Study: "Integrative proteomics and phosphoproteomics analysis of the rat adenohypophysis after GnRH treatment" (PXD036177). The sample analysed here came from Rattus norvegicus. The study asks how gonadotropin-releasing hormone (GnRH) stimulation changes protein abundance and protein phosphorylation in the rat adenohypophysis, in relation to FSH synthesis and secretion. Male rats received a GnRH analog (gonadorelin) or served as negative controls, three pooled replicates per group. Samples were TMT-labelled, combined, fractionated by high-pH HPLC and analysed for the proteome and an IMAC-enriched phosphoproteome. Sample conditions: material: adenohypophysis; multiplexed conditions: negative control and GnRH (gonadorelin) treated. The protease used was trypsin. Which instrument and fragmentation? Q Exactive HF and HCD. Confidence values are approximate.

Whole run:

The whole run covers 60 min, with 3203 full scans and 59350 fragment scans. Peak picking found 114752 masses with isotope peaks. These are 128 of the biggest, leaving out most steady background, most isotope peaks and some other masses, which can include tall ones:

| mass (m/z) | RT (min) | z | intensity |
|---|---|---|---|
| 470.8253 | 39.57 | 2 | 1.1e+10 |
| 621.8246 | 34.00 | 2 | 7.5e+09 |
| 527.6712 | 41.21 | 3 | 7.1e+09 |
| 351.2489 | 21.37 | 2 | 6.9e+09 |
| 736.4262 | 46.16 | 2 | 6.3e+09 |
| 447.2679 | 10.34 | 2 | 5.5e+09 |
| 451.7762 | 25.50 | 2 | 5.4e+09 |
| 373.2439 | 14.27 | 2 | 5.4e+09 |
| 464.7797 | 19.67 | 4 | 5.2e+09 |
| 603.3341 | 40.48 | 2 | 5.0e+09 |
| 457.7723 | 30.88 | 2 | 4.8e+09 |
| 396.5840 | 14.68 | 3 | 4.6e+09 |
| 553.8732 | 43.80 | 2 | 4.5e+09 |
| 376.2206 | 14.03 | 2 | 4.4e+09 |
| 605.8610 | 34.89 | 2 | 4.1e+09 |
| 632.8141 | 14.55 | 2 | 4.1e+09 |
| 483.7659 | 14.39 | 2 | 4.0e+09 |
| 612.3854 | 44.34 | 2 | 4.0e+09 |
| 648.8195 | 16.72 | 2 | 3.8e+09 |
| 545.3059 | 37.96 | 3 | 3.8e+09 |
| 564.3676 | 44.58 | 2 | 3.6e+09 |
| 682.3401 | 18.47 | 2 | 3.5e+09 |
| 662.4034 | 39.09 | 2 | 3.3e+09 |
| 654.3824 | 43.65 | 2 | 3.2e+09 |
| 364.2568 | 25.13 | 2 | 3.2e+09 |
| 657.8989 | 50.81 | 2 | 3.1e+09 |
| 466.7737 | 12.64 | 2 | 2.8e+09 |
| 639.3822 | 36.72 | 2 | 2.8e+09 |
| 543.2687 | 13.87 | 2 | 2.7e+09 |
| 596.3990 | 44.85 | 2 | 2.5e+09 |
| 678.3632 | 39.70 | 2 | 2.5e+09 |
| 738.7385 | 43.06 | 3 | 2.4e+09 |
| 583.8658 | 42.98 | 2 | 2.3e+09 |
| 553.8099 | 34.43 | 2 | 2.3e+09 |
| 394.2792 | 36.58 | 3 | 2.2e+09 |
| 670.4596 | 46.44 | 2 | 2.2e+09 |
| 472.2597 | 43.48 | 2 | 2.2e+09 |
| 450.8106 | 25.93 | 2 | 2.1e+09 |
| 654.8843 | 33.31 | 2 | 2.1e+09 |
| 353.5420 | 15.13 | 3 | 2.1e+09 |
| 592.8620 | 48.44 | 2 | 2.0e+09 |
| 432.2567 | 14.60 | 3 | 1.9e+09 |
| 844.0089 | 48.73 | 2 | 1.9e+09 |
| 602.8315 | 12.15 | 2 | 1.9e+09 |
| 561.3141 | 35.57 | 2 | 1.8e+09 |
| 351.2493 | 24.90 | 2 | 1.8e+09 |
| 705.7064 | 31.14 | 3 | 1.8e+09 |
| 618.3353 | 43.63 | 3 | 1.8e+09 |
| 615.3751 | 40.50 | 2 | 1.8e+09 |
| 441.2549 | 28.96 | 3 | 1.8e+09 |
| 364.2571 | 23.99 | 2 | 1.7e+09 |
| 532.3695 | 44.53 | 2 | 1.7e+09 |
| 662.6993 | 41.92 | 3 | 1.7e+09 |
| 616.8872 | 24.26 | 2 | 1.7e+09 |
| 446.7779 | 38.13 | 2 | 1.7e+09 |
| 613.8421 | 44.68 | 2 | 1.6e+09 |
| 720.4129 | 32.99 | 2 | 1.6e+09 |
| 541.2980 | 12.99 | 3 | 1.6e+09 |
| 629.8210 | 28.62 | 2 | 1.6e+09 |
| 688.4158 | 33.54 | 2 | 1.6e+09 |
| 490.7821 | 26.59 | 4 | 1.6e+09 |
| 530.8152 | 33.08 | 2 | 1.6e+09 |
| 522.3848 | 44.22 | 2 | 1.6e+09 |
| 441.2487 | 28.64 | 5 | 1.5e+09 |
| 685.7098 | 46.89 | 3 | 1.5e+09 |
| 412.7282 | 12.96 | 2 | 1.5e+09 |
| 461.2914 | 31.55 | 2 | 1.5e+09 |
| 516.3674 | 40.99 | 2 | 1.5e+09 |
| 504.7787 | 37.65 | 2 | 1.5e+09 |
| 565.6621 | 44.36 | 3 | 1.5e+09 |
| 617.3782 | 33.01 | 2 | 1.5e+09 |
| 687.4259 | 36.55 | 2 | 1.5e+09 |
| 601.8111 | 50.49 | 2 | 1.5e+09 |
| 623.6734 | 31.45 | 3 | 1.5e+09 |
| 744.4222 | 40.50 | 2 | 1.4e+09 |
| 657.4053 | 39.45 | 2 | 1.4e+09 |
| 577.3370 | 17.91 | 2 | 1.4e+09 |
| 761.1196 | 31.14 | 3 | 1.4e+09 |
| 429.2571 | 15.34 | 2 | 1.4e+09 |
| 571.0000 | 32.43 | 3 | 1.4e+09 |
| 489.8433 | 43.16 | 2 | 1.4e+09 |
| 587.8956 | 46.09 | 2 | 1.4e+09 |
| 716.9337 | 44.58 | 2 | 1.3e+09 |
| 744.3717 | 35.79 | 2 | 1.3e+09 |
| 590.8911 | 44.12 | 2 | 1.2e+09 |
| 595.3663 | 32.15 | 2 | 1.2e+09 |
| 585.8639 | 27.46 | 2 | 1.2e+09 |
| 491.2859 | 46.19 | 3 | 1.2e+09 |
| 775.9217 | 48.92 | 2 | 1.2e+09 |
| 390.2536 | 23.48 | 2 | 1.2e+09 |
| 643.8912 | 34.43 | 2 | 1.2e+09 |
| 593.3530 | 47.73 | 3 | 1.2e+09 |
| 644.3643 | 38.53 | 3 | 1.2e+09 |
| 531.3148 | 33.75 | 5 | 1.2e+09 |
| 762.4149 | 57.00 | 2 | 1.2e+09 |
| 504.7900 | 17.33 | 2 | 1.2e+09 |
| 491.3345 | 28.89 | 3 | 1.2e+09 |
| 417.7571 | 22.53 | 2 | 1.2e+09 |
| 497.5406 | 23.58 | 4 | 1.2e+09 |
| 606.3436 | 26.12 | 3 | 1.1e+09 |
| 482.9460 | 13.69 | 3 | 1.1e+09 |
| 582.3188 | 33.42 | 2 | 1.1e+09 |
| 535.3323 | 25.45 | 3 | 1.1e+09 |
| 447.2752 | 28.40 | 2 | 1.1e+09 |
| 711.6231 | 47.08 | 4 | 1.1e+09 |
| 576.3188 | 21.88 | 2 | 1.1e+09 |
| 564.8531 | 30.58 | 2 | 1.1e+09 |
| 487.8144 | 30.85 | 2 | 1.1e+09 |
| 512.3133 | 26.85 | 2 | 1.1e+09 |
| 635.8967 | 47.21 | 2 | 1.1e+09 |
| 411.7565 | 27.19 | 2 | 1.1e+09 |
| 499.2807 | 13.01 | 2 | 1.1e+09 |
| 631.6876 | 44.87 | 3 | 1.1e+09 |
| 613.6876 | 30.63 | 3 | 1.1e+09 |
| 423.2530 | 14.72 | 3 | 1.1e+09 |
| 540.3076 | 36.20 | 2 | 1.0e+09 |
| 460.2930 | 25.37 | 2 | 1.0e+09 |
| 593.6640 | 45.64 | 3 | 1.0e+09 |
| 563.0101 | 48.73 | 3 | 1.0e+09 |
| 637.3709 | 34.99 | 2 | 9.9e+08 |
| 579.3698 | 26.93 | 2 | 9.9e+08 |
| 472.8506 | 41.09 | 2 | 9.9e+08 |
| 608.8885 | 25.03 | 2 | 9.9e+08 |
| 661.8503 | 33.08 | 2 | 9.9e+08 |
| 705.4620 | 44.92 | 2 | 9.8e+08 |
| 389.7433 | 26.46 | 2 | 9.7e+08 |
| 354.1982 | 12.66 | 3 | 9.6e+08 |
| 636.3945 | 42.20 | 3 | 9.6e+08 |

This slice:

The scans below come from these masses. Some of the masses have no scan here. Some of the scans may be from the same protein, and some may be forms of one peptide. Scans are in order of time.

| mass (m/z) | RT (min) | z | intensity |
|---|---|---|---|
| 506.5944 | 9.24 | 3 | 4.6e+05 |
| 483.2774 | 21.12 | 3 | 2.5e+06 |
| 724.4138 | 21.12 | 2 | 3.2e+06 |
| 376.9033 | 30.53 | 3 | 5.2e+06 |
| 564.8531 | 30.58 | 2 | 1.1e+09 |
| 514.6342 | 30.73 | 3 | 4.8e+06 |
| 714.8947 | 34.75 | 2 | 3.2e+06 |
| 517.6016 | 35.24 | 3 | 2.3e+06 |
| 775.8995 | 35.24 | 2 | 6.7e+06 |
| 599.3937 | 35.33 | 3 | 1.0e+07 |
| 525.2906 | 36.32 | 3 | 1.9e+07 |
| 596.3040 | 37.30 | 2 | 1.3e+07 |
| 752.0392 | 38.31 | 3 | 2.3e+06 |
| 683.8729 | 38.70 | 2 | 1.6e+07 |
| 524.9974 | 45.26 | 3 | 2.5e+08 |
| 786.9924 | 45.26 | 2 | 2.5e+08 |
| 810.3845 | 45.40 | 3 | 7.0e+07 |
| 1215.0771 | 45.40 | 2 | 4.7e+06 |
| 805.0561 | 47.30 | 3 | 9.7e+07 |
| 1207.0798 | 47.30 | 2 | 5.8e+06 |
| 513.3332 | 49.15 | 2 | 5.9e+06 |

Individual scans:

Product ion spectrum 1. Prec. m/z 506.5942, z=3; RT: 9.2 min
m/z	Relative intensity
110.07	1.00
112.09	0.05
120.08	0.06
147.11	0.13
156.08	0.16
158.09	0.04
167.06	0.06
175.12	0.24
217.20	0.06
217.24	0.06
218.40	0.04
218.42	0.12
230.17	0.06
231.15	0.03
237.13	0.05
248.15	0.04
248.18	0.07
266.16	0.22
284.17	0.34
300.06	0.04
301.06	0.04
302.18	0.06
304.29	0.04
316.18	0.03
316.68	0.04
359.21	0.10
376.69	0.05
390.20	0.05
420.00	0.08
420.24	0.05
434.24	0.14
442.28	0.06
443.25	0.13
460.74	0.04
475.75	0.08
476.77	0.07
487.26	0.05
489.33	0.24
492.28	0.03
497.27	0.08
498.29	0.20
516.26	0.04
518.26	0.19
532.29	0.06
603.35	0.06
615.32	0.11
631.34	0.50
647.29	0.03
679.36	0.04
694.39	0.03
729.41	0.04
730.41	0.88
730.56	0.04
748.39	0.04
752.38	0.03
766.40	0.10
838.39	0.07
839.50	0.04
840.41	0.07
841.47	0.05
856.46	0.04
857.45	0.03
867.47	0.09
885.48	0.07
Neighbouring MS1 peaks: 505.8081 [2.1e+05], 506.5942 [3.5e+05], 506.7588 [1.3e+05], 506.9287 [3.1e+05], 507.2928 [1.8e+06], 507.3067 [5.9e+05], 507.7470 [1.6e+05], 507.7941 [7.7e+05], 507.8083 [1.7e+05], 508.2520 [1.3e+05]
Best match: [TMT6plex]-SQSFSHQQPSR
Confidence: 0.99
From: Trafficking protein particle complex subunit 14 (Trappc14, A0A0G2KAX2)
Annotated peaks:
110.07,Imm-H
112.09,Imm-R-17
120.08,Imm-F
158.09,y1-17
175.12,y1
230.17,cleaved tag
359.21,y3
376.69,y6(2+)
487.26,y4
516.26,b7(2+)
532.29,b3
615.32,y5
679.36,b4
748.39,b5-18
752.38,y6
766.40,b5

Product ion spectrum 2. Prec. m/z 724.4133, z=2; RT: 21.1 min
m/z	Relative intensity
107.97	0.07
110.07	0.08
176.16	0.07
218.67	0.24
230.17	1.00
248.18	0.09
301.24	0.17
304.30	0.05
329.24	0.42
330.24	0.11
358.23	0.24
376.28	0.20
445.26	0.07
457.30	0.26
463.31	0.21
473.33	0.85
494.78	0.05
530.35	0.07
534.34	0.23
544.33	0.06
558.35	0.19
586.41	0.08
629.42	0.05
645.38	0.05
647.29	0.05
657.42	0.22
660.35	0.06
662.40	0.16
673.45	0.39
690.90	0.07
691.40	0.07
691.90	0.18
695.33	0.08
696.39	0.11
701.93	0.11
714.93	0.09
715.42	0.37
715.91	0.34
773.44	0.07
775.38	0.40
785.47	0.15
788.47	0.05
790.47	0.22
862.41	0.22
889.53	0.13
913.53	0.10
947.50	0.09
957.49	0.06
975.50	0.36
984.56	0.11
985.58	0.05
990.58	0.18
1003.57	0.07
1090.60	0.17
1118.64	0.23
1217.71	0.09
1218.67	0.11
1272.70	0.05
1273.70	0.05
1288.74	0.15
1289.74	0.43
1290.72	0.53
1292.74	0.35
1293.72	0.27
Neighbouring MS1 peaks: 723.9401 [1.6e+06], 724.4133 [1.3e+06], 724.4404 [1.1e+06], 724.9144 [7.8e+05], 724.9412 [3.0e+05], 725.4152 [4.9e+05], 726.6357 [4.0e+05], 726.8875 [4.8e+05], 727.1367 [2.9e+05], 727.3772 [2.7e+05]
Best match: [TMT6plex]-QSSQDSLPK[TMT6plex]
Confidence: 0.99
From: Alpha-mannosidase 2 (Man2a1, P28494)
Annotated peaks:
230.17,cleaved tag
330.24,a1
358.23,b1
376.28,y1
445.26,b2
473.33,y2
586.41,y3
660.35,b4
673.45,y4
715.91,parent-17(2+)
775.38,b5
788.47,y5
862.41,b6
947.50,a7
957.49,b7-18
975.50,b7
1003.57,y7
1090.60,y8
Further peaks fit a co-eluting peptide: [TMT6plex]-VQTVQQASK[TMT6plex] (2+), giving b2 457.30, y2 463.31, y3 534.34, b3 558.35, b4 657.42, y4 662.40, b5 785.47, y5 790.47, y6 889.53, b6 913.53, b7 984.56, y7 990.58, y8 1118.64

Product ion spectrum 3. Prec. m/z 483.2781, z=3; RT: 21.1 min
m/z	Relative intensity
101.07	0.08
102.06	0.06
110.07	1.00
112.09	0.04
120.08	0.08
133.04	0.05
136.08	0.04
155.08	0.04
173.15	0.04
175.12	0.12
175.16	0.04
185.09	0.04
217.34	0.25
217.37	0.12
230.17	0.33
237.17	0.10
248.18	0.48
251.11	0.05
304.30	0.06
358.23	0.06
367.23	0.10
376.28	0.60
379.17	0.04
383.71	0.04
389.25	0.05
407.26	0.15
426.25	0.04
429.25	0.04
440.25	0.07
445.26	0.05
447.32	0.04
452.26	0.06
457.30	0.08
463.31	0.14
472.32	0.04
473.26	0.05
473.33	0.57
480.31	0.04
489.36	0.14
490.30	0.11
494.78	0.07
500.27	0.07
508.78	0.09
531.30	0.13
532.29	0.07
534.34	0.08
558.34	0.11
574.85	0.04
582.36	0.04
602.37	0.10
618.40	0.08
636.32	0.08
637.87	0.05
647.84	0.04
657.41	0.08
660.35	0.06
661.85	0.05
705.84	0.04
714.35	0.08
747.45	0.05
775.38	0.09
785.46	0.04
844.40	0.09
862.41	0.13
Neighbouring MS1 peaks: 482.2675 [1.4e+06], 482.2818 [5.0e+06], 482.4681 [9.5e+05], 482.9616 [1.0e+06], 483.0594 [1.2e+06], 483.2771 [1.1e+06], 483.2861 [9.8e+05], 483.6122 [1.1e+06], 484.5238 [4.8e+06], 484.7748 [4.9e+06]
Same neutral mass as scan 2, in a different charge state and at about the same time. The peaks in common include scan 2's b1, b2, b4, b5, b6, y1 and y2.
Best match: [TMT6plex]-QSSQDSLPK[TMT6plex]
Confidence: 0.99
From: Alpha-mannosidase 2 (Man2a1, P28494)
Annotated peaks:
101.07,Imm-Q
230.17,cleaved tag
237.17,y2(2+)
358.23,b1
376.28,y1
445.26,b2
473.33,y2
532.29,b3
660.35,b4
775.38,b5
844.40,b6-18
862.41,b6

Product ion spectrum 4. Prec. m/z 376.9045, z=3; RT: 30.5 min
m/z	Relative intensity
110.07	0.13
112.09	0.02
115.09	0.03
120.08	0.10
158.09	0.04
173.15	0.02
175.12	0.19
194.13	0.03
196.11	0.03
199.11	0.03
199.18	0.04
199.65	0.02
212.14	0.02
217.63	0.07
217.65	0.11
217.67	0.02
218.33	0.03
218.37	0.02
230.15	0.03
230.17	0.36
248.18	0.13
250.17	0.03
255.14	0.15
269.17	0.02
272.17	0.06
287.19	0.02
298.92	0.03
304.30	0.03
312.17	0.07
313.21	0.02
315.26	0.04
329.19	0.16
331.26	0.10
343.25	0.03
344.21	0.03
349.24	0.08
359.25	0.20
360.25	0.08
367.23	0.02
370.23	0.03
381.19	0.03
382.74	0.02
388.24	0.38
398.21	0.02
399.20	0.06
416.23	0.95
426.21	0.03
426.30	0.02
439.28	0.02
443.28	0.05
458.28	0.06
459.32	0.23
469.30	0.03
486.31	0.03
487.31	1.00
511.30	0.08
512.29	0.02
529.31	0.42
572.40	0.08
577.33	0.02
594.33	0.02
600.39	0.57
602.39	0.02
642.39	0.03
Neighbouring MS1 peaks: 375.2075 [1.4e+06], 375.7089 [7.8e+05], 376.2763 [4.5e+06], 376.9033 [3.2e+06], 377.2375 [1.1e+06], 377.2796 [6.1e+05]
Best match: [TMT6plex]-GTVLLSGPR
Confidence: 0.99
From: Large ribosomal subunit protein eL18 (Rpl18, P12001)
Annotated peaks:
112.09,Imm-R-17
158.09,y1-17
175.12,y1
230.17,cleaved tag
255.14,y2-17
272.17,y2
287.19,b1
312.17,y3-17
329.19,y3
360.25,a2
370.23,b2-18
388.24,b2
398.21,y4-18
399.20,y4-17
416.23,y4
459.32,a3
469.30,b3-18
487.31,b3
511.30,y5-18
512.29,y5-17
529.31,y5
572.40,a4
600.39,b4
642.39,y6

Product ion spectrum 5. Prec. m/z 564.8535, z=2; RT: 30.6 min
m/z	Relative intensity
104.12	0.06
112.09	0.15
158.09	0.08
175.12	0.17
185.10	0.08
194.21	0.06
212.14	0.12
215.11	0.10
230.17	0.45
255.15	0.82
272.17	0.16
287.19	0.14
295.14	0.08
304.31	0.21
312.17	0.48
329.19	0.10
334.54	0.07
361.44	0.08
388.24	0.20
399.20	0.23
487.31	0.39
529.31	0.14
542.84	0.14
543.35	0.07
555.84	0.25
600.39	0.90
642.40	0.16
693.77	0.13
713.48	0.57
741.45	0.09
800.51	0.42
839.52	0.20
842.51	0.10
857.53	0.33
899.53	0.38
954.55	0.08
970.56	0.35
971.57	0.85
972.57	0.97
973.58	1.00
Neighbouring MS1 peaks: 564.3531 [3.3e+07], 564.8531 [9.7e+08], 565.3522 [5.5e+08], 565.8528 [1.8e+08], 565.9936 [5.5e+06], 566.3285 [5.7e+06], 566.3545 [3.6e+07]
The same neutral mass as scan 4, in a different charge state and at about the same time. The peaks in common include scan 4's b2, b3, b4, y1, y2, y3, y5 and y6.
Best match: [TMT6plex]-GTVLLSGPR
Confidence: 0.99
From: Large ribosomal subunit protein eL18 (Rpl18, P12001)
Annotated peaks:
112.09,Imm-R-17
158.09,y1-17
175.12,y1
230.17,cleaved tag
255.15,y2-17
272.17,y2
287.19,b1
312.17,y3-17
329.19,y3
388.24,b2
399.20,y4-17
487.31,b3
529.31,y5
555.84,parent-18(2+)
600.39,b4
642.40,y6
713.48,b5
800.51,b6
839.52,b7-18
842.51,y8
857.53,b7

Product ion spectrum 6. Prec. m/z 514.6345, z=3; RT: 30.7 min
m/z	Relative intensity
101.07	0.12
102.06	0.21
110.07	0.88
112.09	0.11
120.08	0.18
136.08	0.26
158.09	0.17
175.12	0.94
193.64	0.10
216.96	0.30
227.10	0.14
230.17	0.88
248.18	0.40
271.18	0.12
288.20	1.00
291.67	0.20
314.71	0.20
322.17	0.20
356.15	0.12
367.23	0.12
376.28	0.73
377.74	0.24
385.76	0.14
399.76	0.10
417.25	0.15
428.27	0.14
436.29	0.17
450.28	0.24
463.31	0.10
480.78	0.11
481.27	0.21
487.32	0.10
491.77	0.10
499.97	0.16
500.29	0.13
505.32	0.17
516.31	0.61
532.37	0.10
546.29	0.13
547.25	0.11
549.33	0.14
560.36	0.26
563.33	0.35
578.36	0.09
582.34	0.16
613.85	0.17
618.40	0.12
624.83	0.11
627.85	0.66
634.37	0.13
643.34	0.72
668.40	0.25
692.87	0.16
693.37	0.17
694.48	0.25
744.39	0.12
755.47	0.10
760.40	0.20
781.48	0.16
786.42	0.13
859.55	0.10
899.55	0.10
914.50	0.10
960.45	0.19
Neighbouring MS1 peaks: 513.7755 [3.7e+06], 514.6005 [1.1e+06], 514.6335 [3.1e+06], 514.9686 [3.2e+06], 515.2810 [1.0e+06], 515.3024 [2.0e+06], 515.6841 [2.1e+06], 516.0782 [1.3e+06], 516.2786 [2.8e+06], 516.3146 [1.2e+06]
Best match: [TMT6plex]-RIEGLTPEEIR
Confidence: 0.99
From: Katanin p60 ATPase-containing subunit A1 (Katna1, Q6E0V2)
Annotated peaks:
102.06,Imm-E
112.09,Imm-R-17
158.09,y1-17
175.12,y1
193.64,b1(2+)
230.17,cleaved tag
271.18,y2-17
288.20,y2
314.71,b3(2+)
322.17,y5(2+)
356.15,int. PEE
399.76,b5(2+)
417.25,y3
450.28,b6(2+)
546.29,y4
563.33,b8(2+)
627.85,b9(2+)
643.34,y5
668.40,b4-17
744.39,y6
781.48,b5-17
899.55,b6
914.50,y8

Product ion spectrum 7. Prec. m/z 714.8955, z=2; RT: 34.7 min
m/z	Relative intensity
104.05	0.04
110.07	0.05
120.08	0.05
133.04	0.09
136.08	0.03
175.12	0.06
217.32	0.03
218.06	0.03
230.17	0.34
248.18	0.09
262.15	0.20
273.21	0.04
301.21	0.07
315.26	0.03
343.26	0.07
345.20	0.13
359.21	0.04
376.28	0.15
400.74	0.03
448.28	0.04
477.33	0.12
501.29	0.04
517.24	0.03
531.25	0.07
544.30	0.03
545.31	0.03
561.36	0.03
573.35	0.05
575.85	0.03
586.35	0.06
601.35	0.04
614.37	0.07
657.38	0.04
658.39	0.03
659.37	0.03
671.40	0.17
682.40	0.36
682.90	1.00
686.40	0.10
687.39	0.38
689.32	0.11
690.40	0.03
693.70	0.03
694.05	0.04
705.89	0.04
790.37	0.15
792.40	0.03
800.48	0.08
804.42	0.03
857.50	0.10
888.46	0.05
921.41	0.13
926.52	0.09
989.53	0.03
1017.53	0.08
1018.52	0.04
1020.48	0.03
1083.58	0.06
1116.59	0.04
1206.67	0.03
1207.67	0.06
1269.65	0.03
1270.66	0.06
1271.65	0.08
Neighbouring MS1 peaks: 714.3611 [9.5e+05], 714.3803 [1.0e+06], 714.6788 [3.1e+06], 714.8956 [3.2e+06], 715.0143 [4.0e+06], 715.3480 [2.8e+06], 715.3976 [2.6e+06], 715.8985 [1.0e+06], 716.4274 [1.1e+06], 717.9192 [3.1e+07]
Best match: [TMT6plex]-AFLEM[Oxidation]DTK[TMT6plex]
Confidence: 0.90
From: Alpha-mannosidase 2 (Man2a1, P28494)
Annotated peaks:
104.05,Imm-M
120.08,Imm-F
230.17,cleaved tag
273.21,a1
301.21,b1
376.28,y1
448.28,b2
477.33,y2
561.36,b3
682.90,parent-64(2+)
690.40,b4
705.89,parent-18(2+)
888.46,b6-64

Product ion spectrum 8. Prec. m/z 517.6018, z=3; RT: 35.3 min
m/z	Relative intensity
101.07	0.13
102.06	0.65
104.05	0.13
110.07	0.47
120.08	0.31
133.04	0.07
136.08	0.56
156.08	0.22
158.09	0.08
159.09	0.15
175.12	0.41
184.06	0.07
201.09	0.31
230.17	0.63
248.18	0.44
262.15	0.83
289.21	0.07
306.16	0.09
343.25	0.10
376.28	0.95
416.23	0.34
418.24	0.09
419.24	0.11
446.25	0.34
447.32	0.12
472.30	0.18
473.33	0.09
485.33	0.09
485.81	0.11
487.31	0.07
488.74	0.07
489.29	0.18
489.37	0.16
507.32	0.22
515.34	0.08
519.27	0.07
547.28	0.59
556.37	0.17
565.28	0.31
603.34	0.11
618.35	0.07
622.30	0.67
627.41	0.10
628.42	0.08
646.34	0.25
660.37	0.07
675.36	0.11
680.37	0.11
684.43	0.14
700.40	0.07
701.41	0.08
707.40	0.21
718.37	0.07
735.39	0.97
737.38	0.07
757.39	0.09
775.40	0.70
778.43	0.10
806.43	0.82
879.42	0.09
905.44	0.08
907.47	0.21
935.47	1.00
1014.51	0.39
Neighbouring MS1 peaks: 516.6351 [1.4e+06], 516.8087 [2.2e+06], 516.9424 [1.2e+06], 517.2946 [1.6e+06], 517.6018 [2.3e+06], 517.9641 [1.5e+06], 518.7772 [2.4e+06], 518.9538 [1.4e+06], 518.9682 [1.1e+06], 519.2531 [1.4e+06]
Best match: [TMT6plex]-ADMVETQQLMR
Confidence: 0.99
From: EH domain-containing protein 2 (Ehd2, Q4V8H8)
Annotated peaks:
101.07,Imm-Q
102.06,Imm-E
104.05,Imm-M
158.09,y1-17
175.12,y1
230.17,cleaved tag
306.16,y2
416.23,b2
419.24,y3
547.28,b3
618.35,a4
646.34,b4
675.36,y5

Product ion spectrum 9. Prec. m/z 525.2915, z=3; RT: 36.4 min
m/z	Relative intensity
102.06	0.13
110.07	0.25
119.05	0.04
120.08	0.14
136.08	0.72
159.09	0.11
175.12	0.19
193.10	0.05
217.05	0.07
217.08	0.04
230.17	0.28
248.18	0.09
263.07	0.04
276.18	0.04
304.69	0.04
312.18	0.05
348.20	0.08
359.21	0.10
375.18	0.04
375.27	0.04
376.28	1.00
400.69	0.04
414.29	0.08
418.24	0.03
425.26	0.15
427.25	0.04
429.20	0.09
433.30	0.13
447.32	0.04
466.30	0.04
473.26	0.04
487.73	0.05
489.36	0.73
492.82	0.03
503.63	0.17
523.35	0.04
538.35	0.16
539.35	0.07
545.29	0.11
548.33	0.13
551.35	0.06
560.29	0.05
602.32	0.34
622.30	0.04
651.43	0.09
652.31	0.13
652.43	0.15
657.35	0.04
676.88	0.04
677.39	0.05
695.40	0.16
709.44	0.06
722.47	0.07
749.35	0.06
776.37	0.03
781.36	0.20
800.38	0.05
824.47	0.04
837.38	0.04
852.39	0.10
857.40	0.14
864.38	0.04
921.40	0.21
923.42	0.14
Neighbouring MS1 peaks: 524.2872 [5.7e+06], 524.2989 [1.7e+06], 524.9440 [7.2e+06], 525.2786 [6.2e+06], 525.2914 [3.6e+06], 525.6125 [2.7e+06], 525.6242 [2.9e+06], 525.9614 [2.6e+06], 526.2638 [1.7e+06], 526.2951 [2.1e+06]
Best match: [TMT6plex]-GYSDEAALILHR
Confidence: 0.99
From: Alpha-mannosidase 2 (Man2a1, P28494)
Annotated peaks:
102.06,Imm-E
110.07,Imm-H
136.08,Imm-Y
175.12,y1
230.17,cleaved tag
312.18,y2
425.26,y3
538.35,y4
651.43,y5
652.31,b4
722.47,y6
781.36,b5
852.39,b6
923.42,b7
Further peaks fit a co-eluting peptide: [TMT6plex]-EWGM[Oxidation]DGYIK[TMT6plex] (3+), giving y1 376.28, y2 489.36, b2 545.29, b3 602.32, y3 652.43, y4 709.44, b4 749.35, y5 824.47, b5 864.38, b6 921.40

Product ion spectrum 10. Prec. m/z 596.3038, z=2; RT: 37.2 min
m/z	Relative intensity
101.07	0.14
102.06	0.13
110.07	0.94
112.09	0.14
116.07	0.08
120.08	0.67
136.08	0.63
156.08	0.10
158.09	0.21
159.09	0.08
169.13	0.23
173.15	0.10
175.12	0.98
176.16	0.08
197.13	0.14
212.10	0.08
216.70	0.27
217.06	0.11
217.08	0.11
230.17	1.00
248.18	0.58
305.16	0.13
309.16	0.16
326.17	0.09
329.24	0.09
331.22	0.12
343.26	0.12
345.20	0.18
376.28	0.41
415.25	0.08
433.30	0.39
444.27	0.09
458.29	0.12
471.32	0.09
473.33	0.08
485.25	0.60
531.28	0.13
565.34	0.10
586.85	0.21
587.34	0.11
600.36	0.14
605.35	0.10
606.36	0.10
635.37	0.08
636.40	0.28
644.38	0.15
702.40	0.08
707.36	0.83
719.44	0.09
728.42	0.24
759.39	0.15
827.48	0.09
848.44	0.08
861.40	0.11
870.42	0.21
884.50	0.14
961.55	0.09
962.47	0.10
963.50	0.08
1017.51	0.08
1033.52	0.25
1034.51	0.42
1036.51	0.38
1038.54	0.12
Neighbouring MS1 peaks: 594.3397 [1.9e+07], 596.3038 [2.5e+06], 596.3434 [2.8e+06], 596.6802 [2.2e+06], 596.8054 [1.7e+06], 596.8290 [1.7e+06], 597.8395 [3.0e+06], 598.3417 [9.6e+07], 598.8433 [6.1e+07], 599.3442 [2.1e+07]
Best match: [TMT6plex]-TFNDYFR
Confidence: 0.90
From: Alpha-mannosidase 2 (Man2a1, P28494)
Annotated peaks:
112.09,Imm-R-17
120.08,Imm-F
136.08,Imm-Y
158.09,y1-17
175.12,y1
230.17,cleaved tag
305.16,y2-17
331.22,b1
485.25,y3
707.36,b4
861.40,y6
870.42,b5
Further peaks fit a co-eluting peptide: [TMT6plex]-AAVEQVPVEPYK[TMT6plex] (3+), giving y1 376.28, b3 471.32, b4 600.36, y3 636.40, b5 728.42, b6 827.48

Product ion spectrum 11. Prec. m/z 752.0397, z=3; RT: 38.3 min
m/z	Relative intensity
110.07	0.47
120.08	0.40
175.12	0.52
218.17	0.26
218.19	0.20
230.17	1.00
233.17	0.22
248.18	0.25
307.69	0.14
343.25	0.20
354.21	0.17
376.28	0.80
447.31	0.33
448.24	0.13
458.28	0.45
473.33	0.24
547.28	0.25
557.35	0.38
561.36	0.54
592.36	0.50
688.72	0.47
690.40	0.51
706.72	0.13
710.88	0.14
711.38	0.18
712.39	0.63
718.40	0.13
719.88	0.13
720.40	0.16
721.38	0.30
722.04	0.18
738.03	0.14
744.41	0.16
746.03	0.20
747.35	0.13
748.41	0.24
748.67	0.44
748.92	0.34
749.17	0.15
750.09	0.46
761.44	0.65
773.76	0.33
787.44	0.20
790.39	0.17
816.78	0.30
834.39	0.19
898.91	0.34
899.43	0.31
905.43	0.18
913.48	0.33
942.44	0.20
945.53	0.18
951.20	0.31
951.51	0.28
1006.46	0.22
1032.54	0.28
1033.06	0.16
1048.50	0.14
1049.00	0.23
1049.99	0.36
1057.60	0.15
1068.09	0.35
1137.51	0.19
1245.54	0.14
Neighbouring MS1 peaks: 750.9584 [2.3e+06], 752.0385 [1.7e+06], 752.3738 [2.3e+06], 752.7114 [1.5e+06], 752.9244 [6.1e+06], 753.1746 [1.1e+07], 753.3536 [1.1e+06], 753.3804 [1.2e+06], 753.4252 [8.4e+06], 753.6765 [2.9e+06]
Best match: [TMT6plex]-LDRPC[Carbamidomethyl]FVMTASC[Carbamidomethyl]ESPVR
Confidence: 0.99
From: Trafficking protein particle complex subunit 14 (Trappc14, A0A0G2KAX2)
Annotated peaks:
120.08,Imm-F
175.12,y1
230.17,cleaved tag
307.69,b3(2+)
343.25,b1
354.21,y3-17
458.28,b2
710.88,b10(2+)
711.38,b10(2+) iso1
746.03,parent-18(3+)
747.35,y6
834.39,y7
898.91,b13(2+)
905.43,y8
942.44,b14(2+)
1006.46,y9
1137.51,y10
Further peaks fit a co-eluting peptide: [TMT6plex]-IVDK[TMT6plex]PGDHDRETLEAIAENAK[TMT6plex] (4+), giving y1 376.28, y2 447.31, b3 557.35, y3 561.36, y4 690.40, y5 761.44

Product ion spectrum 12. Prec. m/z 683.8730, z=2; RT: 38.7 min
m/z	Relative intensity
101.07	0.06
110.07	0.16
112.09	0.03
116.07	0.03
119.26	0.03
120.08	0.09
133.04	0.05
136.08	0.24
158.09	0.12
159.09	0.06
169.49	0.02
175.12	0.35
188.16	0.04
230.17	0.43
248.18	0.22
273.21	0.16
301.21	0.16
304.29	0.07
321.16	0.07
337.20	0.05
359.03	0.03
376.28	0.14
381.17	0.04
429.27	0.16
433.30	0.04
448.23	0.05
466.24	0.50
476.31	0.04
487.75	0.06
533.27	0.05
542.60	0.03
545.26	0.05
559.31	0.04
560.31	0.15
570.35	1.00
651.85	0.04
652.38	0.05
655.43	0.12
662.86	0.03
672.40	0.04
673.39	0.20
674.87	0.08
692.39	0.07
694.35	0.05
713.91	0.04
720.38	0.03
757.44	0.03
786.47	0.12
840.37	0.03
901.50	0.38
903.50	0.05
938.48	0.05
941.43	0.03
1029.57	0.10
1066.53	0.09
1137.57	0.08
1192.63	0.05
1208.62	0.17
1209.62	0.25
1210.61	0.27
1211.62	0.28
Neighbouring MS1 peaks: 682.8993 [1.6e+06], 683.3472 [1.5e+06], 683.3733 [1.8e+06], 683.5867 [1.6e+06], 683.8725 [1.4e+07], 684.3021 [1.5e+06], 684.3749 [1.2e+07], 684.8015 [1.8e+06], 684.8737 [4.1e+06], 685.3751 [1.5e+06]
Best match: [TMT6plex]-AQMLLDQYR
Confidence: 0.99
From: Alpha-mannosidase 2 (Man2a1, P28494)
Annotated peaks:
101.07,Imm-Q
112.09,Imm-R-17
136.08,Imm-Y
158.09,y1-17
175.12,y1
230.17,cleaved tag
273.21,a1
301.21,b1
321.16,y2-17
429.27,b2
448.23,y3-18
466.24,y3
560.31,b3
673.39,b4
674.87,parent-18(2+)
694.35,y5
786.47,b5
901.50,b6
938.48,y7
1029.57,b7
1066.53,y8
1192.63,b8

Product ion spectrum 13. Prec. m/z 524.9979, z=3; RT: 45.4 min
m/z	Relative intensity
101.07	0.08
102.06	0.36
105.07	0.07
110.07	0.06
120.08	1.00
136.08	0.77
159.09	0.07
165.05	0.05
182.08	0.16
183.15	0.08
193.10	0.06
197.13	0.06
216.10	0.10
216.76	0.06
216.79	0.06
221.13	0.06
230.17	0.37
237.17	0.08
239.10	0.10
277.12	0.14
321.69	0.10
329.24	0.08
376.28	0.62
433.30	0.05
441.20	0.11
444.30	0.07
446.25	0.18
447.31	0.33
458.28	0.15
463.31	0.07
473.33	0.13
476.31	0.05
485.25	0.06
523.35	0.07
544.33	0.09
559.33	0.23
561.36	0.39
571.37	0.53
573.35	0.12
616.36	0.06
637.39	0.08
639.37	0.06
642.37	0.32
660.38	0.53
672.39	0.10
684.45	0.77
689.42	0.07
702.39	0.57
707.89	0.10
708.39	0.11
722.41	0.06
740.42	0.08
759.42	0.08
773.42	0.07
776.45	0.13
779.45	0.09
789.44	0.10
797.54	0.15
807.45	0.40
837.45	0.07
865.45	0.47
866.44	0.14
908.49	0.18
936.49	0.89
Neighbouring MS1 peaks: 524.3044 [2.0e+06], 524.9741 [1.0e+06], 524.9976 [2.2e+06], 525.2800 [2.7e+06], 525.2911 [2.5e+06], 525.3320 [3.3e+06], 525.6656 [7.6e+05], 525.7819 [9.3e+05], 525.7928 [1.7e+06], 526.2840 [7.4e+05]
Best match: [TMT6plex]-DILLISQNAK[TMT6plex]
Confidence: 0.99
From: Ig gamma-2B chain C region (Igh-1a, P20761)
Annotated peaks:
101.07,Imm-Q
230.17,cleaved tag
376.28,y1
447.31,y2
458.28,b2
544.33,y3-17
561.36,y3
571.37,b3
672.39,y4-17
684.45,b4
689.42,y4
759.42,y5-17
776.45,y5
797.54,b5

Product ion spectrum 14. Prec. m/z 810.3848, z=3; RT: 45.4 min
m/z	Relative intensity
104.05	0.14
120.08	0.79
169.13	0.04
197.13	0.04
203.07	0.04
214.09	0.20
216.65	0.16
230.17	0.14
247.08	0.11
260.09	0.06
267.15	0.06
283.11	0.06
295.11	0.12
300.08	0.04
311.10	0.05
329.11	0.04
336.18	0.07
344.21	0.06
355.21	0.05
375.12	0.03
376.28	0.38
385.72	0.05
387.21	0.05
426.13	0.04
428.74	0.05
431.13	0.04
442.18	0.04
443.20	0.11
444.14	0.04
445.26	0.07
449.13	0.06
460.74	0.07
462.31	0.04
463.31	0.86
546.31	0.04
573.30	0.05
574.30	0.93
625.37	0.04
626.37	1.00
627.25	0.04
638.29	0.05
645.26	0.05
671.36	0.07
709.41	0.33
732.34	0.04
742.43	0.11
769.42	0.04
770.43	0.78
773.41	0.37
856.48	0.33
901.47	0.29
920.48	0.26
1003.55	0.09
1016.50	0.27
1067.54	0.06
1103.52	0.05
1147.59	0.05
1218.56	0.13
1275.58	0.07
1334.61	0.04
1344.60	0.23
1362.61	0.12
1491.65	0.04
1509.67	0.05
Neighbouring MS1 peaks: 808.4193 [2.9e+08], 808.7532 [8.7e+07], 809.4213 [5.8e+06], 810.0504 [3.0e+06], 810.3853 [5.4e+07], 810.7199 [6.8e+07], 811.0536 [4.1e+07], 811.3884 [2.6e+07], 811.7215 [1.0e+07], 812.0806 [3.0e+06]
Best match: [TMT6plex]-NTEPVMDSDGSFFM[Oxidation]YSK[TMT6plex]
Confidence: 0.99
From: Ig gamma-2B chain C region (Igh-1a, P20761)
Annotated peaks:
104.05,Imm-M
120.08,Imm-F
169.13,int. PV-28
197.13,int. PV
203.07,int. DS
230.17,cleaved tag
247.08,int. MD
260.09,int. SDG
283.11,int. M[Oxidation]Y-28
295.11,int. FM[Oxidation]
311.10,int. M[Oxidation]Y
344.21,b1
355.21,y4-64(2+)
375.12,int. DSDG
376.28,y1
387.21,y4(2+)
428.74,y5-64(2+)
442.18,int. FFM[Oxidation]
443.20,int. PVMD
445.26,b2
449.13,int. MDSD
460.74,y5(2+)
463.31,y2
546.31,a3
574.30,b3
626.37,y3
645.26,int. PVMDSD
671.36,b4
709.41,y4-64
742.43,a5
770.43,b5
773.41,y4
856.48,y5-64
901.47,b6
920.48,y5
1003.55,y6-64
1016.50,b7
1067.54,y6
1103.52,b8
1147.59,y8-64
1218.56,b9
1275.58,b10
1334.61,a11
1344.60,b11-18
1362.61,b11
1509.67,b12

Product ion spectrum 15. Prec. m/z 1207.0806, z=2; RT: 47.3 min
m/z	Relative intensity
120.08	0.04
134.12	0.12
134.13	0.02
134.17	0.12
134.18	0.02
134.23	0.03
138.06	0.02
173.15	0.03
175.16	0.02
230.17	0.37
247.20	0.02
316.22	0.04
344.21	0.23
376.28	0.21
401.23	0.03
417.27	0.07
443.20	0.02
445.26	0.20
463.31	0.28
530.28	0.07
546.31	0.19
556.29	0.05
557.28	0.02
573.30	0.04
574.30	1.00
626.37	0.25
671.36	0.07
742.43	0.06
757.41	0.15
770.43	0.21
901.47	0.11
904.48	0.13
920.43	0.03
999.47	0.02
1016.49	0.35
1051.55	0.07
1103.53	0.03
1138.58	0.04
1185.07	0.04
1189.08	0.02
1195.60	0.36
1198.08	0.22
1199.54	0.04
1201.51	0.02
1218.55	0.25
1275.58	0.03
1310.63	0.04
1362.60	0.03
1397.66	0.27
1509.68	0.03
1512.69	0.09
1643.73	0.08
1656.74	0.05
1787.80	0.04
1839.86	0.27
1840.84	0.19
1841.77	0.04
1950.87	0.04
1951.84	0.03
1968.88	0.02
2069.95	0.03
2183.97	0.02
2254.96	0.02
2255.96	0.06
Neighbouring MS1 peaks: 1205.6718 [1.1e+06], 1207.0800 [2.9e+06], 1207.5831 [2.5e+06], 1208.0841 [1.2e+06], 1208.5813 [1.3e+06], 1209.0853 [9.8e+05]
Relative to scan 14, this peptide measures about 15.99 Da lighter. The peaks in common include scan 14's b8, b9, b10, b11, b12, y1, y2 and y3. Moved by the same mass: scan 14's y4 to 757.41, y5 to 904.48, y6 to 1051.55.
Best match: [TMT6plex]-NTEPVMDSDGSFFMYSK[TMT6plex]
Confidence: 0.99
From: Ig gamma-2B chain C region (Igh-1a, P20761)
Annotated peaks:
120.08,Imm-F
230.17,cleaved tag
316.22,a1
344.21,b1
376.28,y1
417.27,a2
443.20,int. PVMD
445.26,b2
463.31,y2
546.31,a3
556.29,b3-18
557.28,b3-17
574.30,b3
626.37,y3
671.36,b4
742.43,a5
757.41,y4
770.43,b5
901.47,b6
904.48,y5
920.43,y14(2+)
999.47,b7-17
1016.49,b7
1051.55,y6
1103.53,b8
1138.58,y7
1195.60,y8
1198.08,parent-18(2+)
1201.51,b9-17
1218.55,b9
1275.58,b10
1310.63,y9
1362.60,b11
1397.66,y10
1509.68,b12
1512.69,y11
1643.73,y12
1656.74,b13
1787.80,b14
1839.86,y14
1968.88,y15
2069.95,y16

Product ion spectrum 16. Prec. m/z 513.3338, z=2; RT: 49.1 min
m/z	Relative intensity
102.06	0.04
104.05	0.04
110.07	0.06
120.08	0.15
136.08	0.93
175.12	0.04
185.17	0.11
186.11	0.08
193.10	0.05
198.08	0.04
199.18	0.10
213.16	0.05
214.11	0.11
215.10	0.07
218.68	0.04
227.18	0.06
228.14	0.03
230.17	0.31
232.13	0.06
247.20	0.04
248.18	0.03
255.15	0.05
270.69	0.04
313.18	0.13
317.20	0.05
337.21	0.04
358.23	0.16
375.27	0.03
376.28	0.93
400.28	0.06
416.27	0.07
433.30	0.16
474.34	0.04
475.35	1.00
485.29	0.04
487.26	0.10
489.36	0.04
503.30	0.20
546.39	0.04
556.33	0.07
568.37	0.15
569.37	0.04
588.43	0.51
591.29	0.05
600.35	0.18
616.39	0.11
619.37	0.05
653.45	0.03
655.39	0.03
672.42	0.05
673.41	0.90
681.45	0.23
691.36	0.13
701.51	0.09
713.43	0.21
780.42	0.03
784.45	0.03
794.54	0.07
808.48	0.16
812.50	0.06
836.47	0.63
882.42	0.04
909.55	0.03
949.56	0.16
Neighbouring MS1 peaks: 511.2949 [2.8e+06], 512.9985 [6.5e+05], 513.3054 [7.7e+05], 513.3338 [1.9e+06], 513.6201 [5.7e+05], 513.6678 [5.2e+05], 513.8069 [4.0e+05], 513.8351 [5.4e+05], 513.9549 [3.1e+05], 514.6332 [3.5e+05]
Best match: [TMT6plex]-QPLLLNV
Confidence: 0.45
Not ruled out: something else 0.55
From: Proton-associated sugar transporter A (Slc45a1, Q8K4S3), if the peptide is right
Annotated peaks:
215.10,y2-17
230.17,cleaved tag
232.13,y2
358.23,b1
568.37,b3
653.45,a4
681.45,b4
794.54,b5
Further peaks fit a co-eluting peptide: [TMT6plex]-SVSIGYLLVK[TMT6plex] (3+), giving y1 376.28, b2 416.27, y2 475.35, b3 503.30, y3 588.43, b4 616.39, b5 673.41, y4 701.51, b6 836.47, b7 949.56

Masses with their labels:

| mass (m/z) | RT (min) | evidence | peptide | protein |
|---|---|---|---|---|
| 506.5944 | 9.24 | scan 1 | [TMT6plex]-SQSFSHQQPSR | Trappc14 |
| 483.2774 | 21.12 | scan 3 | [TMT6plex]-QSSQDSLPK[TMT6plex] | Man2a1 |
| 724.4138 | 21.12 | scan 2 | [TMT6plex]-QSSQDSLPK[TMT6plex] | Man2a1 |
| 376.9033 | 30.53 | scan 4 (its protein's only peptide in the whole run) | [TMT6plex]-GTVLLSGPR | Rpl18 (rests on one peptide) |
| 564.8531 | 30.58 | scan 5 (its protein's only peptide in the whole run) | [TMT6plex]-GTVLLSGPR | Rpl18 (rests on one peptide) |
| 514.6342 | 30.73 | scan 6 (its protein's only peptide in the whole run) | [TMT6plex]-RIEGLTPEEIR | Katna1 (rests on one peptide) |
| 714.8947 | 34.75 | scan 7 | [TMT6plex]-AFLEM[Oxidation]DTK[TMT6plex] | Man2a1 |
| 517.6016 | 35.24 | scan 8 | [TMT6plex]-ADMVETQQLMR | Ehd2 |
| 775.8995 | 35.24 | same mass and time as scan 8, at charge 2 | [TMT6plex]-ADMVETQQLMR | Ehd2 |
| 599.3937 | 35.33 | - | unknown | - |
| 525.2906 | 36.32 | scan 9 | [TMT6plex]-GYSDEAALILHR | Man2a1 |
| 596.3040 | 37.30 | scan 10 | [TMT6plex]-TFNDYFR | Man2a1 |
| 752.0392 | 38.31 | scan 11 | [TMT6plex]-LDRPC[Carbamidomethyl]FVMTASC[Carbamidomethyl]ESPVR | Trappc14 |
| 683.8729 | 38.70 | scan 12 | [TMT6plex]-AQMLLDQYR | Man2a1 |
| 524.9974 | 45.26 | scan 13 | [TMT6plex]-DILLISQNAK[TMT6plex] | Igh-1a |
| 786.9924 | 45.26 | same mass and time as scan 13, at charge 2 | [TMT6plex]-DILLISQNAK[TMT6plex] | Igh-1a |
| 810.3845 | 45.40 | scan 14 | [TMT6plex]-NTEPVMDSDGSFFM[Oxidation]YSK[TMT6plex] | Igh-1a |
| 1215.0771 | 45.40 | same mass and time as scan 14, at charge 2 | [TMT6plex]-NTEPVMDSDGSFFM[Oxidation]YSK[TMT6plex] | Igh-1a |
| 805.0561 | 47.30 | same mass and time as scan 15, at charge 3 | [TMT6plex]-NTEPVMDSDGSFFMYSK[TMT6plex] | Igh-1a |
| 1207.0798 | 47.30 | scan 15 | [TMT6plex]-NTEPVMDSDGSFFMYSK[TMT6plex] | Igh-1a |
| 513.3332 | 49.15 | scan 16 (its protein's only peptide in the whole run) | [TMT6plex]-QPLLLNV (only a guess) | Slc45a1, if the peptide is right (rests on one peptide) |

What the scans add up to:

- Scans 1 and 11: 2 peptides of Trafficking protein particle complex subunit 14 (Trappc14, A0A0G2KAX2). These scans cover residues 365-381 and 515-525 of its 580 residues.
- Scans 2, 3, 7, 9, 10 and 12: 5 peptides of Alpha-mannosidase 2 (Man2a1, P28494). These scans cover residues 182-188, 399-407, 620-636 and 1065-1076 of its 1148 residues.
- Scans 13, 14 and 15: 2 peptides of Ig gamma-2B chain C region (Igh-1a, P20761). These scans cover residues 135-144 and 279-295 of its 333 residues.